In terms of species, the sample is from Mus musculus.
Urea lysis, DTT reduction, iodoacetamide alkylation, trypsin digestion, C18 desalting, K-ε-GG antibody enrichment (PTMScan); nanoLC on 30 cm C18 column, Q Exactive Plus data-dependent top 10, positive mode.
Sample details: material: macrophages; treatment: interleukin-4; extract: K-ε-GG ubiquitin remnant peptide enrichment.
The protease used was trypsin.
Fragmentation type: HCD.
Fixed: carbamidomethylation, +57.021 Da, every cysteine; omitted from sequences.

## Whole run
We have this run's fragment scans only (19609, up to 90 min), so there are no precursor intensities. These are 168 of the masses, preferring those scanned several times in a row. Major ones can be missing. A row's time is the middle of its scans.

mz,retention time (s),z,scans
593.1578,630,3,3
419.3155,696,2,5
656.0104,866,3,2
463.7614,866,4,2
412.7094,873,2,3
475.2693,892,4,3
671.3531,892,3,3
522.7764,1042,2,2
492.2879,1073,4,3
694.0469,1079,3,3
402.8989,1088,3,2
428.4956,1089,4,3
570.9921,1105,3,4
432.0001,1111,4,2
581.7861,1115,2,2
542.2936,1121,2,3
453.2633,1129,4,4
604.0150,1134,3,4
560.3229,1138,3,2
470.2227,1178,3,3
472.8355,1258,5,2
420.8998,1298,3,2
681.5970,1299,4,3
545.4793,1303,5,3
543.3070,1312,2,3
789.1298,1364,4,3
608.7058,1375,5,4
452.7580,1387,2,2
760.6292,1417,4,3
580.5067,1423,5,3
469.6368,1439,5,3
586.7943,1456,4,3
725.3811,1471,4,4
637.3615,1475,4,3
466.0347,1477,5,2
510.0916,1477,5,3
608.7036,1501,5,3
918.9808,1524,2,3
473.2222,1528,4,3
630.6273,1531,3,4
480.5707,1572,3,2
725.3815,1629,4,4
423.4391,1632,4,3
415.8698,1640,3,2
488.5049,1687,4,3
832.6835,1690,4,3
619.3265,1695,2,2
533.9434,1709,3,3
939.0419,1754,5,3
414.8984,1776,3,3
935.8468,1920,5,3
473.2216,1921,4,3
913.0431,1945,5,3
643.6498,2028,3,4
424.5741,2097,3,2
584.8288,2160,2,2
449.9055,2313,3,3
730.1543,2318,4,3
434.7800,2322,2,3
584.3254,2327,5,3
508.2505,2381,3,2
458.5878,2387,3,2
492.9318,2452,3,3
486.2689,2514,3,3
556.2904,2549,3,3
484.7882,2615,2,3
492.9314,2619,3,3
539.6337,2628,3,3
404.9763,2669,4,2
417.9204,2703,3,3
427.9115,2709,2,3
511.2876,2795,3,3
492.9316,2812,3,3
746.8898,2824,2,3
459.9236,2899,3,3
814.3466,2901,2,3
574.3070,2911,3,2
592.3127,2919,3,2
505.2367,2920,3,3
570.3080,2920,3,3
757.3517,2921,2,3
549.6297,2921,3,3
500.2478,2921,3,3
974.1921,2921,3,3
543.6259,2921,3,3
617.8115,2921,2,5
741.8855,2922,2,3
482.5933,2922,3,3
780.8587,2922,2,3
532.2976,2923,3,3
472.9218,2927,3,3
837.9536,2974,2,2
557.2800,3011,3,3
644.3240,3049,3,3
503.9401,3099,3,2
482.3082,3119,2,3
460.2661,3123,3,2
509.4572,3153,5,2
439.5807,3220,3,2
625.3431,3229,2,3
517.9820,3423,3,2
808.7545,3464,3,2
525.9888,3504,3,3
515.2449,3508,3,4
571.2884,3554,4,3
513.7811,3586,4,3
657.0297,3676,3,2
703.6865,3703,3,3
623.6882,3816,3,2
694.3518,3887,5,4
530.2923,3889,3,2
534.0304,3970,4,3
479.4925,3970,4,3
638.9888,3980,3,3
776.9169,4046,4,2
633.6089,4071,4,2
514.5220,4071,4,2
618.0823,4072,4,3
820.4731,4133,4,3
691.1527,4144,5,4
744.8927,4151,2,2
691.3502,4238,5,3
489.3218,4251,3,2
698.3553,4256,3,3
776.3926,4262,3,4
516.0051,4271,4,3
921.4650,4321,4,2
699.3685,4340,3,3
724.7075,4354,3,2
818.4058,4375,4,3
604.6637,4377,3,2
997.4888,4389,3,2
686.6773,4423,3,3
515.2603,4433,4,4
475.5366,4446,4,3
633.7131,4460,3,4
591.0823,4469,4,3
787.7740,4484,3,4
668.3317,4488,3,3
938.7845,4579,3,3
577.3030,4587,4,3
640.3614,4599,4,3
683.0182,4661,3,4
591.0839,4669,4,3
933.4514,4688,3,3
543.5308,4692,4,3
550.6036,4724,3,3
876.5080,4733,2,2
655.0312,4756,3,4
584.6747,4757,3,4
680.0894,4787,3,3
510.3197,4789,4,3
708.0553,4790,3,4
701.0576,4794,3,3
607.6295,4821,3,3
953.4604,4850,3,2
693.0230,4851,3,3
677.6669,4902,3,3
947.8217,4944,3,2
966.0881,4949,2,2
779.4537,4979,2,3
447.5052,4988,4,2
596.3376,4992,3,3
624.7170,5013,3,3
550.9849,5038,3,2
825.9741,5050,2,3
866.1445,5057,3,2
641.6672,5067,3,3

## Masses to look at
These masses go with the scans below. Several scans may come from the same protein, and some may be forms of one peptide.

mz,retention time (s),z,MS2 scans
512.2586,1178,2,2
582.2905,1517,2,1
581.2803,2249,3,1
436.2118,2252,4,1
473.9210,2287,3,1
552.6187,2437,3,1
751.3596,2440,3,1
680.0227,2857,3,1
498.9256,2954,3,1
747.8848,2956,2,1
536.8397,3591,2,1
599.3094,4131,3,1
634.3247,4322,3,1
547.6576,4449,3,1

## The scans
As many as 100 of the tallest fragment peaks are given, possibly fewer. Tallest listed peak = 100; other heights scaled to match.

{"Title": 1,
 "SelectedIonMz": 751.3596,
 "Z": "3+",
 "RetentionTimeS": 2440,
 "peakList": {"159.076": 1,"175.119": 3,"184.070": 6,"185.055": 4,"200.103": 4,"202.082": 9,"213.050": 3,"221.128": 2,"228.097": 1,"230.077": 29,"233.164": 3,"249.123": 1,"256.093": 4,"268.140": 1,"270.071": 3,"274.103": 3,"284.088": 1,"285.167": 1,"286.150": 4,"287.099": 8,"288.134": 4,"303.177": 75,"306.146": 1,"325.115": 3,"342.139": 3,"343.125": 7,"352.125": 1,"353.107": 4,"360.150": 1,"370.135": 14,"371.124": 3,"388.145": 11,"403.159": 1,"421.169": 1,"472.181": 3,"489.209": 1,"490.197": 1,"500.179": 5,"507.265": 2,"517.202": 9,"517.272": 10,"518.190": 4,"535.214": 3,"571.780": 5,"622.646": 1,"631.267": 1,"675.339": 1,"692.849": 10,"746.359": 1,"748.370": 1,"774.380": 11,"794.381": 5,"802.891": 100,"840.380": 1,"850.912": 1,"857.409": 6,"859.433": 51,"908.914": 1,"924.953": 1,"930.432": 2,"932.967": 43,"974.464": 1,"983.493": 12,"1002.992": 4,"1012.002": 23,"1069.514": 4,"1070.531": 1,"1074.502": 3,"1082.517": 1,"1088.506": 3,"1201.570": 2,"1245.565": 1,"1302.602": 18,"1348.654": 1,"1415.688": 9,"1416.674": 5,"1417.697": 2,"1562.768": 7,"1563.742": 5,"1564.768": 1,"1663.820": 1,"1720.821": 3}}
Peak annotations:
int(GT): 159.076
y1: 175.119
a2: 202.082
b2-NH3: 213.050
int(TF-CO): 221.128
b2: 230.077
int(TF): 249.123
int(DGT-H2O): 256.093
b3-NH3: 270.071
int(DGT): 274.103
y2-H2O: 285.167
y2-NH3: 286.150
b3: 287.099
int(GTF-H2O): 288.134
y2: 303.177
int(GTF): 306.146
a4: 360.150
b4-H2O: 370.135
b4-NH3: 371.124
b4: 388.145
int(DGTF): 421.169
y8 2+: 507.265
b5-H2O: 517.202
y4: 517.272
b5-NH3: 518.190
b5: 535.214
y9 2+: 571.780
b6-NH3: 631.267
y10 2+: 692.849
y11 2+: 774.380
y12-NH3 2+: 794.381
y12 2+: 802.891
y7-NH3: 840.380
y13-NH3 2+: 850.912
y7: 857.409
y13 2+: 859.433
y14 2+: 932.967
y15 2+: 983.493
y16-H2O 2+: 1002.992
y16 2+: 1012.002
y17 2+: 1069.514
Peptide matches: {"NDGTFIGYK(gg)ERPQDVDQR": "almost certain"}

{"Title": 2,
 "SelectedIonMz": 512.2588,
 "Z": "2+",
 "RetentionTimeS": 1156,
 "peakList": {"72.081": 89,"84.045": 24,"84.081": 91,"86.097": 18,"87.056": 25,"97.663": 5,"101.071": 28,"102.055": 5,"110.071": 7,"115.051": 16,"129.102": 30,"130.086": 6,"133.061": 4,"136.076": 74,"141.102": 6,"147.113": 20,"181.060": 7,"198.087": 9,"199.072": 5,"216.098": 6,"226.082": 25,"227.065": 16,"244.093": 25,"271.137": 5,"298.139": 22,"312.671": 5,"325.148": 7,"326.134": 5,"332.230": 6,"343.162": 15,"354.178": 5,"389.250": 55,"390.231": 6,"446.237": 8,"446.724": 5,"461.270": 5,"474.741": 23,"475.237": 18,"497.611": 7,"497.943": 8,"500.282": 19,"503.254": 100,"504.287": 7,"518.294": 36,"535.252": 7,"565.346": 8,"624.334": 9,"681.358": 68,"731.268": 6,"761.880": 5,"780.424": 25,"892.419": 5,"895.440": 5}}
Peak annotations:
immonium V: 72.081
immonium E-H2O: 84.045
immonium K-NH3: 84.081
a1: 101.071
immonium E: 102.055
y1-H2O: 129.102
y1-NH3: 130.086
immonium Y: 136.076
y1: 147.113
a2: 216.098
b2-H2O: 226.082
b2-NH3: 227.065
b2: 244.093
b3-H2O: 325.148
b3-NH3: 326.134
b3: 343.162
y2: 389.250
y3-H2O: 500.282
precursor-H2O 2+: 503.254
y3: 518.294
int(YEK(gg)): 535.252
y4: 681.358
y5: 780.424
Peptide matches: {"QDVYEK(gg)K": "almost certain"}

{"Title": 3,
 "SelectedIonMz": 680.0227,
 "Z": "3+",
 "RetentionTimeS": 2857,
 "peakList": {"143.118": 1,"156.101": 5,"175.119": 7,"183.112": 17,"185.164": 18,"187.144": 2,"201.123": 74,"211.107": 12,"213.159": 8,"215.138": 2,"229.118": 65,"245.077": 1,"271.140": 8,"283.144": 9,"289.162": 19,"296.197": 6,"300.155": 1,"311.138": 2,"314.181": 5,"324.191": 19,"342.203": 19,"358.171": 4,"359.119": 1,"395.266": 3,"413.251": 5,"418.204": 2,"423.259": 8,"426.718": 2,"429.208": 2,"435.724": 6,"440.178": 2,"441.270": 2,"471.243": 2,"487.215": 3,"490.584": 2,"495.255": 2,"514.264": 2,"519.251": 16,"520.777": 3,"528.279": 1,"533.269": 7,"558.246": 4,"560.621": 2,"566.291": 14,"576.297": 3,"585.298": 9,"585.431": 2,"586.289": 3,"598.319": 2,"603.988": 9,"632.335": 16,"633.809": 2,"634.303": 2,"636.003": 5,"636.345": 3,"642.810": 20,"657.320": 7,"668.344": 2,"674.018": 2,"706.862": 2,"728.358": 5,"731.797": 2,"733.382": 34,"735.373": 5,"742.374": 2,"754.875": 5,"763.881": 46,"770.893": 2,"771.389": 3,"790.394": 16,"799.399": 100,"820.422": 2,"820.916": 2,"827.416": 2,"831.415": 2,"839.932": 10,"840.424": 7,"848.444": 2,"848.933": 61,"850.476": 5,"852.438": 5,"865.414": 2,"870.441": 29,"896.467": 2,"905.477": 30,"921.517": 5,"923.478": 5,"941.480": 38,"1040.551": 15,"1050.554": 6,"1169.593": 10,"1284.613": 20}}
Peak annotations:
y1: 175.119
int(VI-CO): 185.164
int(TL-CO): 187.144
a2: 201.123
b2-H2O: 211.107
int(VI): 213.159
int(TL): 215.138
b2: 229.118
int(DE): 245.077
y2: 289.162
int(EVA): 300.155
int(AK(gg)): 314.181
b3-H2O: 324.191
b3: 342.203
int(K(gg)D): 358.171
int(VAK(gg)): 413.251
y3: 418.204
b4-H2O: 423.259
y7-H2O 2+: 426.718
int(AK(gg)D): 429.208
y7 2+: 435.724
b4: 441.270
y8 2+: 471.243
int(K(gg)DE): 487.215
y4: 519.251
y9 2+: 520.777
int(VAK(gg)D): 528.279
y14 3+: 566.291
b10-NH3 2+: 576.297
y10 2+: 585.298
y15 3+: 603.988
y5: 632.335
y11-H2O 2+: 633.809
y11-NH3 2+: 634.303
y11 2+: 642.810
precursor-H2O 3+: 674.018
y6: 733.382
y12-H2O 2+: 754.875
y12 2+: 763.881
y13-H2O 2+: 790.394
y13 2+: 799.399
y14-H2O 2+: 839.932
y14-NH3 2+: 840.424
y14 2+: 848.933
b7-NH3: 852.438
y7: 870.441
y15-H2O 2+: 896.467
y15 2+: 905.477
y8: 941.480
y9: 1040.551
y10: 1169.593
y11: 1284.613
Peptide matches: {"EVIVAK(gg)DEVAHTLTENR": "almost certain"}

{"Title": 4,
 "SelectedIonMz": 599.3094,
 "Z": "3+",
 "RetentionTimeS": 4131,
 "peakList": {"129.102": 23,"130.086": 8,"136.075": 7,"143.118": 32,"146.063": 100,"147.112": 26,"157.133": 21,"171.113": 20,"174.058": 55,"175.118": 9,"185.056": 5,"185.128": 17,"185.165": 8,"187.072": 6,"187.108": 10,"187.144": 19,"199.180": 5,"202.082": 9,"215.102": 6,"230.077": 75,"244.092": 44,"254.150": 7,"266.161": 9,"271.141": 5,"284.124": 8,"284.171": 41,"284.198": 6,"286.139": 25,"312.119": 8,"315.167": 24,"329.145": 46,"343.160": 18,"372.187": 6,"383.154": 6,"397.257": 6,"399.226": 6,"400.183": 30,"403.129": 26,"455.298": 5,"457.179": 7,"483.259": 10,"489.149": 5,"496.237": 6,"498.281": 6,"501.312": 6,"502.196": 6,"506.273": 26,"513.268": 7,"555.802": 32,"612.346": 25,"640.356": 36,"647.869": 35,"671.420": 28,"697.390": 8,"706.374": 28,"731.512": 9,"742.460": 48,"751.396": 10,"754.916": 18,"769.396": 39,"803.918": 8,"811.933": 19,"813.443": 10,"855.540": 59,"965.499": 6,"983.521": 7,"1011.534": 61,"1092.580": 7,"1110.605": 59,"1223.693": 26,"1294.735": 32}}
Peak annotations:
y1-H2O: 129.102
y1-NH3: 130.086
int(VA-CO): 143.118
a1: 146.063
y1: 147.112
int(AI-CO): 157.133
int(VA): 171.113
b1: 174.058
int(AI): 185.128
int(EG): 187.072
int(DV-CO): 187.108
int(ND-CO): 202.082
int(DV): 215.102
int(ND): 230.077
y2-H2O: 266.161
y2: 284.171
int(VAI): 284.198
int(DVA): 286.139
int(NDV): 329.145
int(K(gg)E): 372.187
y3: 397.257
int(DVAI): 399.226
int(NDVA): 400.183
b3: 403.129
int(IVK(gg)): 455.298
b4: 502.196
y7 2+: 506.273
y8 2+: 555.802
y9 2+: 612.346
y5: 640.356
y10 2+: 647.869
y11 2+: 697.390
y6-H2O: 751.396
y12 2+: 754.916
y6: 769.396
y13 2+: 811.933
y7: 1011.534
y8-H2O: 1092.580
y8: 1110.605
y9: 1223.693
y10: 1294.735
Peptide matches: {"(ac)-MNDVAIVK(gg)EGWLHK": "almost certain"}

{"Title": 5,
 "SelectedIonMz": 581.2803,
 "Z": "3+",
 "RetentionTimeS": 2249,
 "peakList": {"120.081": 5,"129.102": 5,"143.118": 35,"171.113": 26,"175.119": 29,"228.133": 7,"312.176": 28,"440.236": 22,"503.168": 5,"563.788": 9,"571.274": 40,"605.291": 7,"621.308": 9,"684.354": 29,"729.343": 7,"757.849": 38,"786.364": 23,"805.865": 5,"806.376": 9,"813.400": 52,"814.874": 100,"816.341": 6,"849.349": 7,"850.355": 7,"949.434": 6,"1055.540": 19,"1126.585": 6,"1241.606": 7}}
Peak annotations:
a2: 143.118
b2: 171.113
y1: 175.119
b3: 228.133
y2: 312.176
y3: 440.236
y8 2+: 563.788
y4: 571.274
y9 2+: 621.308
y5: 684.354
y11 2+: 729.343
y12 2+: 757.849
y13 2+: 786.364
y14-H2O 2+: 805.865
y14-NH3 2+: 806.376
y6: 813.400
y14 2+: 814.874
y7: 1055.540
y8: 1126.585
y9: 1241.606
Peptide matches: {"LGGGSEDAK(gg)EIMQHR": "almost certain"}

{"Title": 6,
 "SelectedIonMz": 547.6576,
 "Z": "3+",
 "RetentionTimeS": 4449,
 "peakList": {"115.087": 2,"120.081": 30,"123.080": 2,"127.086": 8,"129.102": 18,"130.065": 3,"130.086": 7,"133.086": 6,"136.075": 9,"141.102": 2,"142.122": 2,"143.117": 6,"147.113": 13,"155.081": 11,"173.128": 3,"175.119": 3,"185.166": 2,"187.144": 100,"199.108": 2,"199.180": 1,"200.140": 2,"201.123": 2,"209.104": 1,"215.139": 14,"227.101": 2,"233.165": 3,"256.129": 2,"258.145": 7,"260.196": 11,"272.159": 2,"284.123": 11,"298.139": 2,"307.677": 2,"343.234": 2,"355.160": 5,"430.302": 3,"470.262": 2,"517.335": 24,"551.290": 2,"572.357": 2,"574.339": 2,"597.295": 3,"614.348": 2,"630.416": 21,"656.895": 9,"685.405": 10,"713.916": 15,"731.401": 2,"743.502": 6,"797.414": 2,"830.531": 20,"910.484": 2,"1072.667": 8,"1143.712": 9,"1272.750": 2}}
Peak annotations:
int(GP-CO): 127.086
y1-H2O: 129.102
y1-NH3: 130.086
y1: 147.113
int(GP): 155.081
int(SL-CO): 173.128
y3 2+: 187.144
int(PE-CO): 199.108
int(SL): 201.123
b2: 215.139
int(PE): 227.101
int(LSG): 258.145
y2: 260.196
b3: 272.159
int(GPE): 284.123
int(PEA): 298.139
int(GPEA): 355.160
y4: 430.302
y5: 517.335
y10 2+: 572.357
y6: 630.416
y12 2+: 685.405
y13 2+: 713.916
y7: 743.502
y8: 830.531
y9: 1072.667
y10: 1143.712
y11: 1272.750
Peptide matches: {"TLGPEAK(gg)SLLSGLLK": "almost certain"}

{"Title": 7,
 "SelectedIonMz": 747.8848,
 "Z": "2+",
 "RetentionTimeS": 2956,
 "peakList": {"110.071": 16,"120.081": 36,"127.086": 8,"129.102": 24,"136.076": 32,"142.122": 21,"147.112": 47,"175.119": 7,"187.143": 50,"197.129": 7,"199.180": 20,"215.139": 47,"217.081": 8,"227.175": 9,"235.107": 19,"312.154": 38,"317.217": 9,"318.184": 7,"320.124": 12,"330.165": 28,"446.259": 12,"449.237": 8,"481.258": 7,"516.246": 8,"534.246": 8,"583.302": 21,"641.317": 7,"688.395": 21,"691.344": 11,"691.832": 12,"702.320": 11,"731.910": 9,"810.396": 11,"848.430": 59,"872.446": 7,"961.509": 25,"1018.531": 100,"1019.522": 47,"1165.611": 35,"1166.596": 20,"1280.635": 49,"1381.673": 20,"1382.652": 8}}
Peak annotations:
immonium F: 120.081
y1-H2O: 129.102
y1: 147.112
a2: 187.143
b2-H2O: 197.129
b2: 215.139
int(TD): 217.081
b3-H2O: 312.154
y3: 317.217
int(DFG): 320.124
b3: 330.165
y4: 446.259
y7 2+: 481.258
b5-H2O: 516.246
y9 2+: 583.302
y5: 688.395
y11 2+: 691.344
y6: 848.430
y7: 961.509
y8: 1018.531
y10: 1280.635
y11: 1381.673
Peptide matches: {"ITDFGLCK(gg)EGIK": "almost certain"}

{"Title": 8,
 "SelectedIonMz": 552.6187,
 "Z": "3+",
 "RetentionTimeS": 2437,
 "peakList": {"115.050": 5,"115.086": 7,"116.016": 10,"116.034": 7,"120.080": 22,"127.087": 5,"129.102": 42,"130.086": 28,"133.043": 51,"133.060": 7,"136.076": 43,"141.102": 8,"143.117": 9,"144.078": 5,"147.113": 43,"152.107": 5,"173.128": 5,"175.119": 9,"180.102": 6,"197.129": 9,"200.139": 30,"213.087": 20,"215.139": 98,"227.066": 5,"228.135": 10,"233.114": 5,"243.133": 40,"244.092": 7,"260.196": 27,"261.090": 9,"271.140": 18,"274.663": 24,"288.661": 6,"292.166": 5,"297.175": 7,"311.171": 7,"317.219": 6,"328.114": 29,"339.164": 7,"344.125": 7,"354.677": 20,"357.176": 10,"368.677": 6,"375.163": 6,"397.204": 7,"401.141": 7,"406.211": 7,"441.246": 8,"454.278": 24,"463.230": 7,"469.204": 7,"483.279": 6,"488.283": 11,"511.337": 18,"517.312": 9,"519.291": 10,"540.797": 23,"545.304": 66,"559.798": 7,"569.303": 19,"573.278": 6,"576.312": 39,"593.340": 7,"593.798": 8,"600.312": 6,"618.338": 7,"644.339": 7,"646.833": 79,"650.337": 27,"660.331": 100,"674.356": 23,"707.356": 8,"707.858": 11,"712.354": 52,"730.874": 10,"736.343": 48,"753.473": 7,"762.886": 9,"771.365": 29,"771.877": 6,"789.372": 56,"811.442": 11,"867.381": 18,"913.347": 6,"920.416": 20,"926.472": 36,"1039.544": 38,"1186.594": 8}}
Peak annotations:
y1-H2O: 129.102
y1-NH3: 130.086
y1: 147.113
a2: 215.139
b2: 243.133
y2: 260.196
b3-H2O: 339.164
b3: 357.176
y4: 454.278
y5: 569.303
y9 2+: 593.798
y10-CH4SO 2+: 618.338
y10 2+: 650.337
y11 2+: 707.356
y11 2+ M+1: 707.858
y12-H2O 2+: 762.886
y12 2+: 771.877
y6: 811.442
y7: 926.472
y8: 1039.544
y9: 1186.594
Peptide matches: {"LENLM(ox)LDK(gg)DGHIK": "almost certain"}

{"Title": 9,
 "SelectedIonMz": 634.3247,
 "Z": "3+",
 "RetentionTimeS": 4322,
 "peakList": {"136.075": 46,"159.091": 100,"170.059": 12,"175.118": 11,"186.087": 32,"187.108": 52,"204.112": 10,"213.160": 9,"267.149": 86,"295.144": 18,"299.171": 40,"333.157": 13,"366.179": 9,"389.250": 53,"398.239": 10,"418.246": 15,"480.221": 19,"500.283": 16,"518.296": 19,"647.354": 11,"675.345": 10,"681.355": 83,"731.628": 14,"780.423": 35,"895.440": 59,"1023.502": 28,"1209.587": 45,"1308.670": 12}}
Relative to scan 2, this peptide measures about 877.45 Da heavier. Recurring here: scan 2's y2, y3, y4 and y5.
Peak annotations:
immonium Y: 136.075
immonium W: 159.091
int(AN): 186.087
int(IV): 213.160
a2: 267.149
b2: 295.144
int(ANI): 299.171
int(FAN): 333.157
b3: 366.179
y2: 389.250
int(ANIV): 398.239
b4: 480.221
y3-H2O: 500.283
y3: 518.296
b6-NH3: 675.345
y4: 681.355
y5: 780.423
y6: 895.440
y7: 1023.502
y8: 1209.587
y9: 1308.670
Peptide matches: {"FFANIVWQDVYEK(gg)K": "almost certain"}

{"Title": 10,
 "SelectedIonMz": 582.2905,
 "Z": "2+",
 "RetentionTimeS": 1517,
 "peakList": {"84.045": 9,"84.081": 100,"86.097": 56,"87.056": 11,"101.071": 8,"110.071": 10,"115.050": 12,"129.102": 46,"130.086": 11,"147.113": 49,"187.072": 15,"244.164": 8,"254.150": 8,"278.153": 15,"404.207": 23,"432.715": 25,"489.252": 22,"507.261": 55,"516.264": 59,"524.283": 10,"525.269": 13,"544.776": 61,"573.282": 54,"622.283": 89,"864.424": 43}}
Peak annotations:
immonium E-H2O: 84.045
immonium K-NH3: 84.081
immonium L/I: 86.097
y1-H2O: 129.102
y1-NH3: 130.086
y1: 147.113
b2: 187.072
y2: 278.153
y7 2+: 432.715
y8 2+: 489.252
y5: 507.261
b4-H2O: 524.283
b4-NH3: 525.269
precursor-H2O 2+: 573.282
y6: 622.283
y7: 864.424
Peptide matches: {"EGIK(gg)DGATMK": "almost certain"}

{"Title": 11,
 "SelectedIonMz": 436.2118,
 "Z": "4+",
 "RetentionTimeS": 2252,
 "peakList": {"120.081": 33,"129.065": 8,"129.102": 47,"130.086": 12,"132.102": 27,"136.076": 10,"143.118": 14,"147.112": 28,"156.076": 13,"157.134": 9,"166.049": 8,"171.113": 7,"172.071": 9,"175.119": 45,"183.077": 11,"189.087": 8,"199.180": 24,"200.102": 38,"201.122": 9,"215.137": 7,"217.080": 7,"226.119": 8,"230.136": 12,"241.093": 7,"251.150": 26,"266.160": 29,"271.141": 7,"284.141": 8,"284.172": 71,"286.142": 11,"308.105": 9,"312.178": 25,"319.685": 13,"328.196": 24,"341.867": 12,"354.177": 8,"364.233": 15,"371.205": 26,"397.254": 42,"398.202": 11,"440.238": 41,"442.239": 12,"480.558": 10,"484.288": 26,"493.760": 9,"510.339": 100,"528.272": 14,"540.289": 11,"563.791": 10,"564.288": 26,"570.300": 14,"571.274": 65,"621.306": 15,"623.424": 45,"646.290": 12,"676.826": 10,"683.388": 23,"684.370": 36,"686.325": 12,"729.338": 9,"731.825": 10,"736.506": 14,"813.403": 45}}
Same neutral mass as scan 5, in a different charge state and at about the same time. Recurring here: that scan's y2, y3, y4, y5, y6, y8 2+, y9 2+ and y11 2+.
Peak annotations:
a2: 143.118
b2: 171.113
int(GGG): 172.071
y1: 175.119
y4 2+: 286.142
y2: 312.178
b5-H2O: 354.177
y6-H2O 2+: 398.202
y3: 440.238
y7 2+: 528.272
y8 2+: 563.791
y4: 571.274
y9 2+: 621.306
y10-H2O 2+: 676.826
y5: 684.370
y11 2+: 729.338
y6: 813.403
Peptide matches: {"LGGGSEDAK(gg)EIMQHR": "almost certain"}

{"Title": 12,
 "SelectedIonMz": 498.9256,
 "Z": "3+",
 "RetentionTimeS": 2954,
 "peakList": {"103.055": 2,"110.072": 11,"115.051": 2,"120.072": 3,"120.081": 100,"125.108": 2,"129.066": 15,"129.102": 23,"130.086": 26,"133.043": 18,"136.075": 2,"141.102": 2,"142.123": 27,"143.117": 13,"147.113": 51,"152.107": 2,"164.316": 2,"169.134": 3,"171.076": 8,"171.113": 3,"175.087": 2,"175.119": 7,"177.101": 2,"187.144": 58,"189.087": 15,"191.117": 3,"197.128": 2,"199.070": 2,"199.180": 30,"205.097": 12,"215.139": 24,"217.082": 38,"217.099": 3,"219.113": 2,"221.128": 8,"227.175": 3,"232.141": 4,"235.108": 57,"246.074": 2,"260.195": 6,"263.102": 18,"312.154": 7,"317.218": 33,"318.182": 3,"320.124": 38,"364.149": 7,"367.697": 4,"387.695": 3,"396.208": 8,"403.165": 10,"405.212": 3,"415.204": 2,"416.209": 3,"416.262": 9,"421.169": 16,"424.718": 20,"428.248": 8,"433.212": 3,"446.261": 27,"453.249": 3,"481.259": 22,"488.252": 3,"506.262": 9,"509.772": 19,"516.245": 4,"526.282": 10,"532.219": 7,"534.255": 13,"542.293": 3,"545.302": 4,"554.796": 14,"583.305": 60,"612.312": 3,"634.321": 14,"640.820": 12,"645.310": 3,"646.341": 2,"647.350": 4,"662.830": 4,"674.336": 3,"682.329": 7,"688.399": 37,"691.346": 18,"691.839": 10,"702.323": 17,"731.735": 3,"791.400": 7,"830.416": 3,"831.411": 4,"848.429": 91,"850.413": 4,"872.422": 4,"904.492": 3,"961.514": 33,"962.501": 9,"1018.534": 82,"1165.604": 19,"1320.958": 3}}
The same neutral mass as scan 7, at another charge and at about the same time. Recurring here: that scan's y4, y5, y6, y7, y7 2+, y8, y9 2+ and y11 2+.
Peak annotations:
immonium F: 120.081
y1-H2O: 129.102
y1-NH3: 130.086
immonium C(cam): 133.043
int(GL-CO): 143.117
y1: 147.113
int(GL): 171.113
int(FG-CO): 177.101
a2: 187.144
int(TD-CO): 189.087
b2-H2O: 197.128
int(TD-H2O): 199.070
int(FG): 205.097
b2: 215.139
int(TD): 217.082
int(DF-CO): 235.108
y2: 260.195
int(DF): 263.102
b3-H2O: 312.154
y3: 317.218
int(FGL): 318.182
int(DFG): 320.124
int(TDF): 364.149
y6-NH3 2+: 416.209
int(TDFG): 421.169
y6 2+: 424.718
y4-H2O: 428.248
y4: 446.261
y7 2+: 481.259
a5: 506.262
y8 2+: 509.772
b5-H2O: 516.245
int(CK(gg)E): 532.219
b5: 534.255
int(K(gg)EGI): 542.293
y9 2+: 583.305
y10 2+: 640.820
y5: 688.399
y11 2+: 691.346
y6-H2O: 830.416
y6-NH3: 831.411
y6: 848.429
y7: 961.514
y8: 1018.534
y9: 1165.604
Peptide matches: {"ITDFGLCK(gg)EGIK": "almost certain"}

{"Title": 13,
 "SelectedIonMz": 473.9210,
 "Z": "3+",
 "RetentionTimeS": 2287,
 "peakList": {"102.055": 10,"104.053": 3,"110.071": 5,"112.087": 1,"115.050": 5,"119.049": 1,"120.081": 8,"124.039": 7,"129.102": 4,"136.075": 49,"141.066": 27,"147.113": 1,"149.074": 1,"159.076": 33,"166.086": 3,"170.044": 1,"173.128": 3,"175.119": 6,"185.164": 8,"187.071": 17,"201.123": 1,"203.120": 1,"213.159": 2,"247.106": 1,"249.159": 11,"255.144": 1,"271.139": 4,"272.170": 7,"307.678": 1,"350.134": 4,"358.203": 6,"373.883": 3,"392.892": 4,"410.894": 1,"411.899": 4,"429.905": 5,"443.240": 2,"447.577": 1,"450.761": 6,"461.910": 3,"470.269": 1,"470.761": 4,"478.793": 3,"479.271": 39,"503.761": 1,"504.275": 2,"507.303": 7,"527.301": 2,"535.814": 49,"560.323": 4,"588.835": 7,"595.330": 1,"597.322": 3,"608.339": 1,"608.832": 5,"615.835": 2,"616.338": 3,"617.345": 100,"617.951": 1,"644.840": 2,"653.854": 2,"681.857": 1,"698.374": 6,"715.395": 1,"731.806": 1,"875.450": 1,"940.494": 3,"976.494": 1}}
Peak annotations:
immonium E: 102.055
immonium R-NH3: 112.087
immonium Y: 136.075
a2: 159.076
y1: 175.119
b2: 187.071
y2-NH3: 255.144
y2: 272.170
y4 2+: 307.678
b3: 350.134
y5 2+: 358.203
y8 3+: 411.899
y6-H2O 2+: 470.269
y6-NH3 2+: 470.761
y6 2+: 479.271
y7-NH3 2+: 527.301
y7 2+: 535.814
y4-NH3: 597.322
y8-H2O 2+: 608.339
y8-NH3 2+: 608.832
y8 2+: 617.345
y5-NH3: 698.374
y5: 715.395
Peptide matches: {"GEYIK(gg)TWRPR": "almost certain"}

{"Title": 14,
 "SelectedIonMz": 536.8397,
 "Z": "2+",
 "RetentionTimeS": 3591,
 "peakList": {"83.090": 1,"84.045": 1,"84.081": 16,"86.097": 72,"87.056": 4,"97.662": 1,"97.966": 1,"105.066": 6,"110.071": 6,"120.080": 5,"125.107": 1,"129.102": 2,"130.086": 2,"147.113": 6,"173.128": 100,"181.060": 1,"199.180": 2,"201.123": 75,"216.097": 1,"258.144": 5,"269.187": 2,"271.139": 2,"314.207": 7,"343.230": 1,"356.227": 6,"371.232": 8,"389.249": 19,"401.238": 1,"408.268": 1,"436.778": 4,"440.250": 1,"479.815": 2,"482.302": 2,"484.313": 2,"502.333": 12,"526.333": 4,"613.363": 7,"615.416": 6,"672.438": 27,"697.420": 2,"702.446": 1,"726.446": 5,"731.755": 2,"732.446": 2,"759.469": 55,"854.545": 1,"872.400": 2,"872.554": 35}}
Peak annotations:
immonium K-NH3: 84.081
immonium L/I: 86.097
y1-H2O: 129.102
y1-NH3: 130.086
y1: 147.113
a2: 173.128
b2: 201.123
int(LSG): 258.144
b3: 314.207
int(LK(gg)): 356.227
y6-H2O 2+: 371.232
y2: 389.249
b4: 401.238
y7 2+: 436.778
b5-H2O: 440.250
y8-H2O 2+: 484.313
y3: 502.333
int(GLLK(gg)): 526.333
y4: 615.416
y5: 672.438
y6: 759.469
y7-H2O: 854.545
y7: 872.554
Peptide matches: {"SLLSGLLK(gg)K": "almost certain"}

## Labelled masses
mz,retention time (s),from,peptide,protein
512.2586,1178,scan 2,QDVYEK(gg)K,Akt1
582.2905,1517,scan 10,EGIK(gg)DGATMK,Akt1
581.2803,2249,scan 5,LGGGSEDAK(gg)EIMQHR,Akt1
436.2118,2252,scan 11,LGGGSEDAK(gg)EIMQHR,Akt1
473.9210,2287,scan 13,GEYIK(gg)TWRPR,Akt1 (or a close relative)
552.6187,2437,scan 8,LENLM(ox)LDK(gg)DGHIK,Akt1 (or a close relative)
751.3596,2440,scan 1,NDGTFIGYK(gg)ERPQDVDQR,Akt1
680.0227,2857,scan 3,EVIVAK(gg)DEVAHTLTENR,Akt1
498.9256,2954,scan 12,ITDFGLCK(gg)EGIK,Akt1
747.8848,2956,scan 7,ITDFGLCK(gg)EGIK,Akt1
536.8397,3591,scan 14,SLLSGLLK(gg)K,Akt1
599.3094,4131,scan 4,(ac)-MNDVAIVK(gg)EGWLHK,Akt1
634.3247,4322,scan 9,FFANIVWQDVYEK(gg)K,Akt1
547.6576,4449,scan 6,TLGPEAK(gg)SLLSGLLK,Akt1

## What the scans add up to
- Scans 1, 2, 3, 4, 5, 6, 7, 8, 9, 10, 11, 12, 13 and 14: 12 peptides of RAC-alpha serine/threonine-protein kinase (Akt1, P31750). These scans cover residues 1-14, 16-25, 31-48, 184-200, 277-307, 371-386 and 392-420 of its 480 residues. 2 of the peptides could also come from a close relative.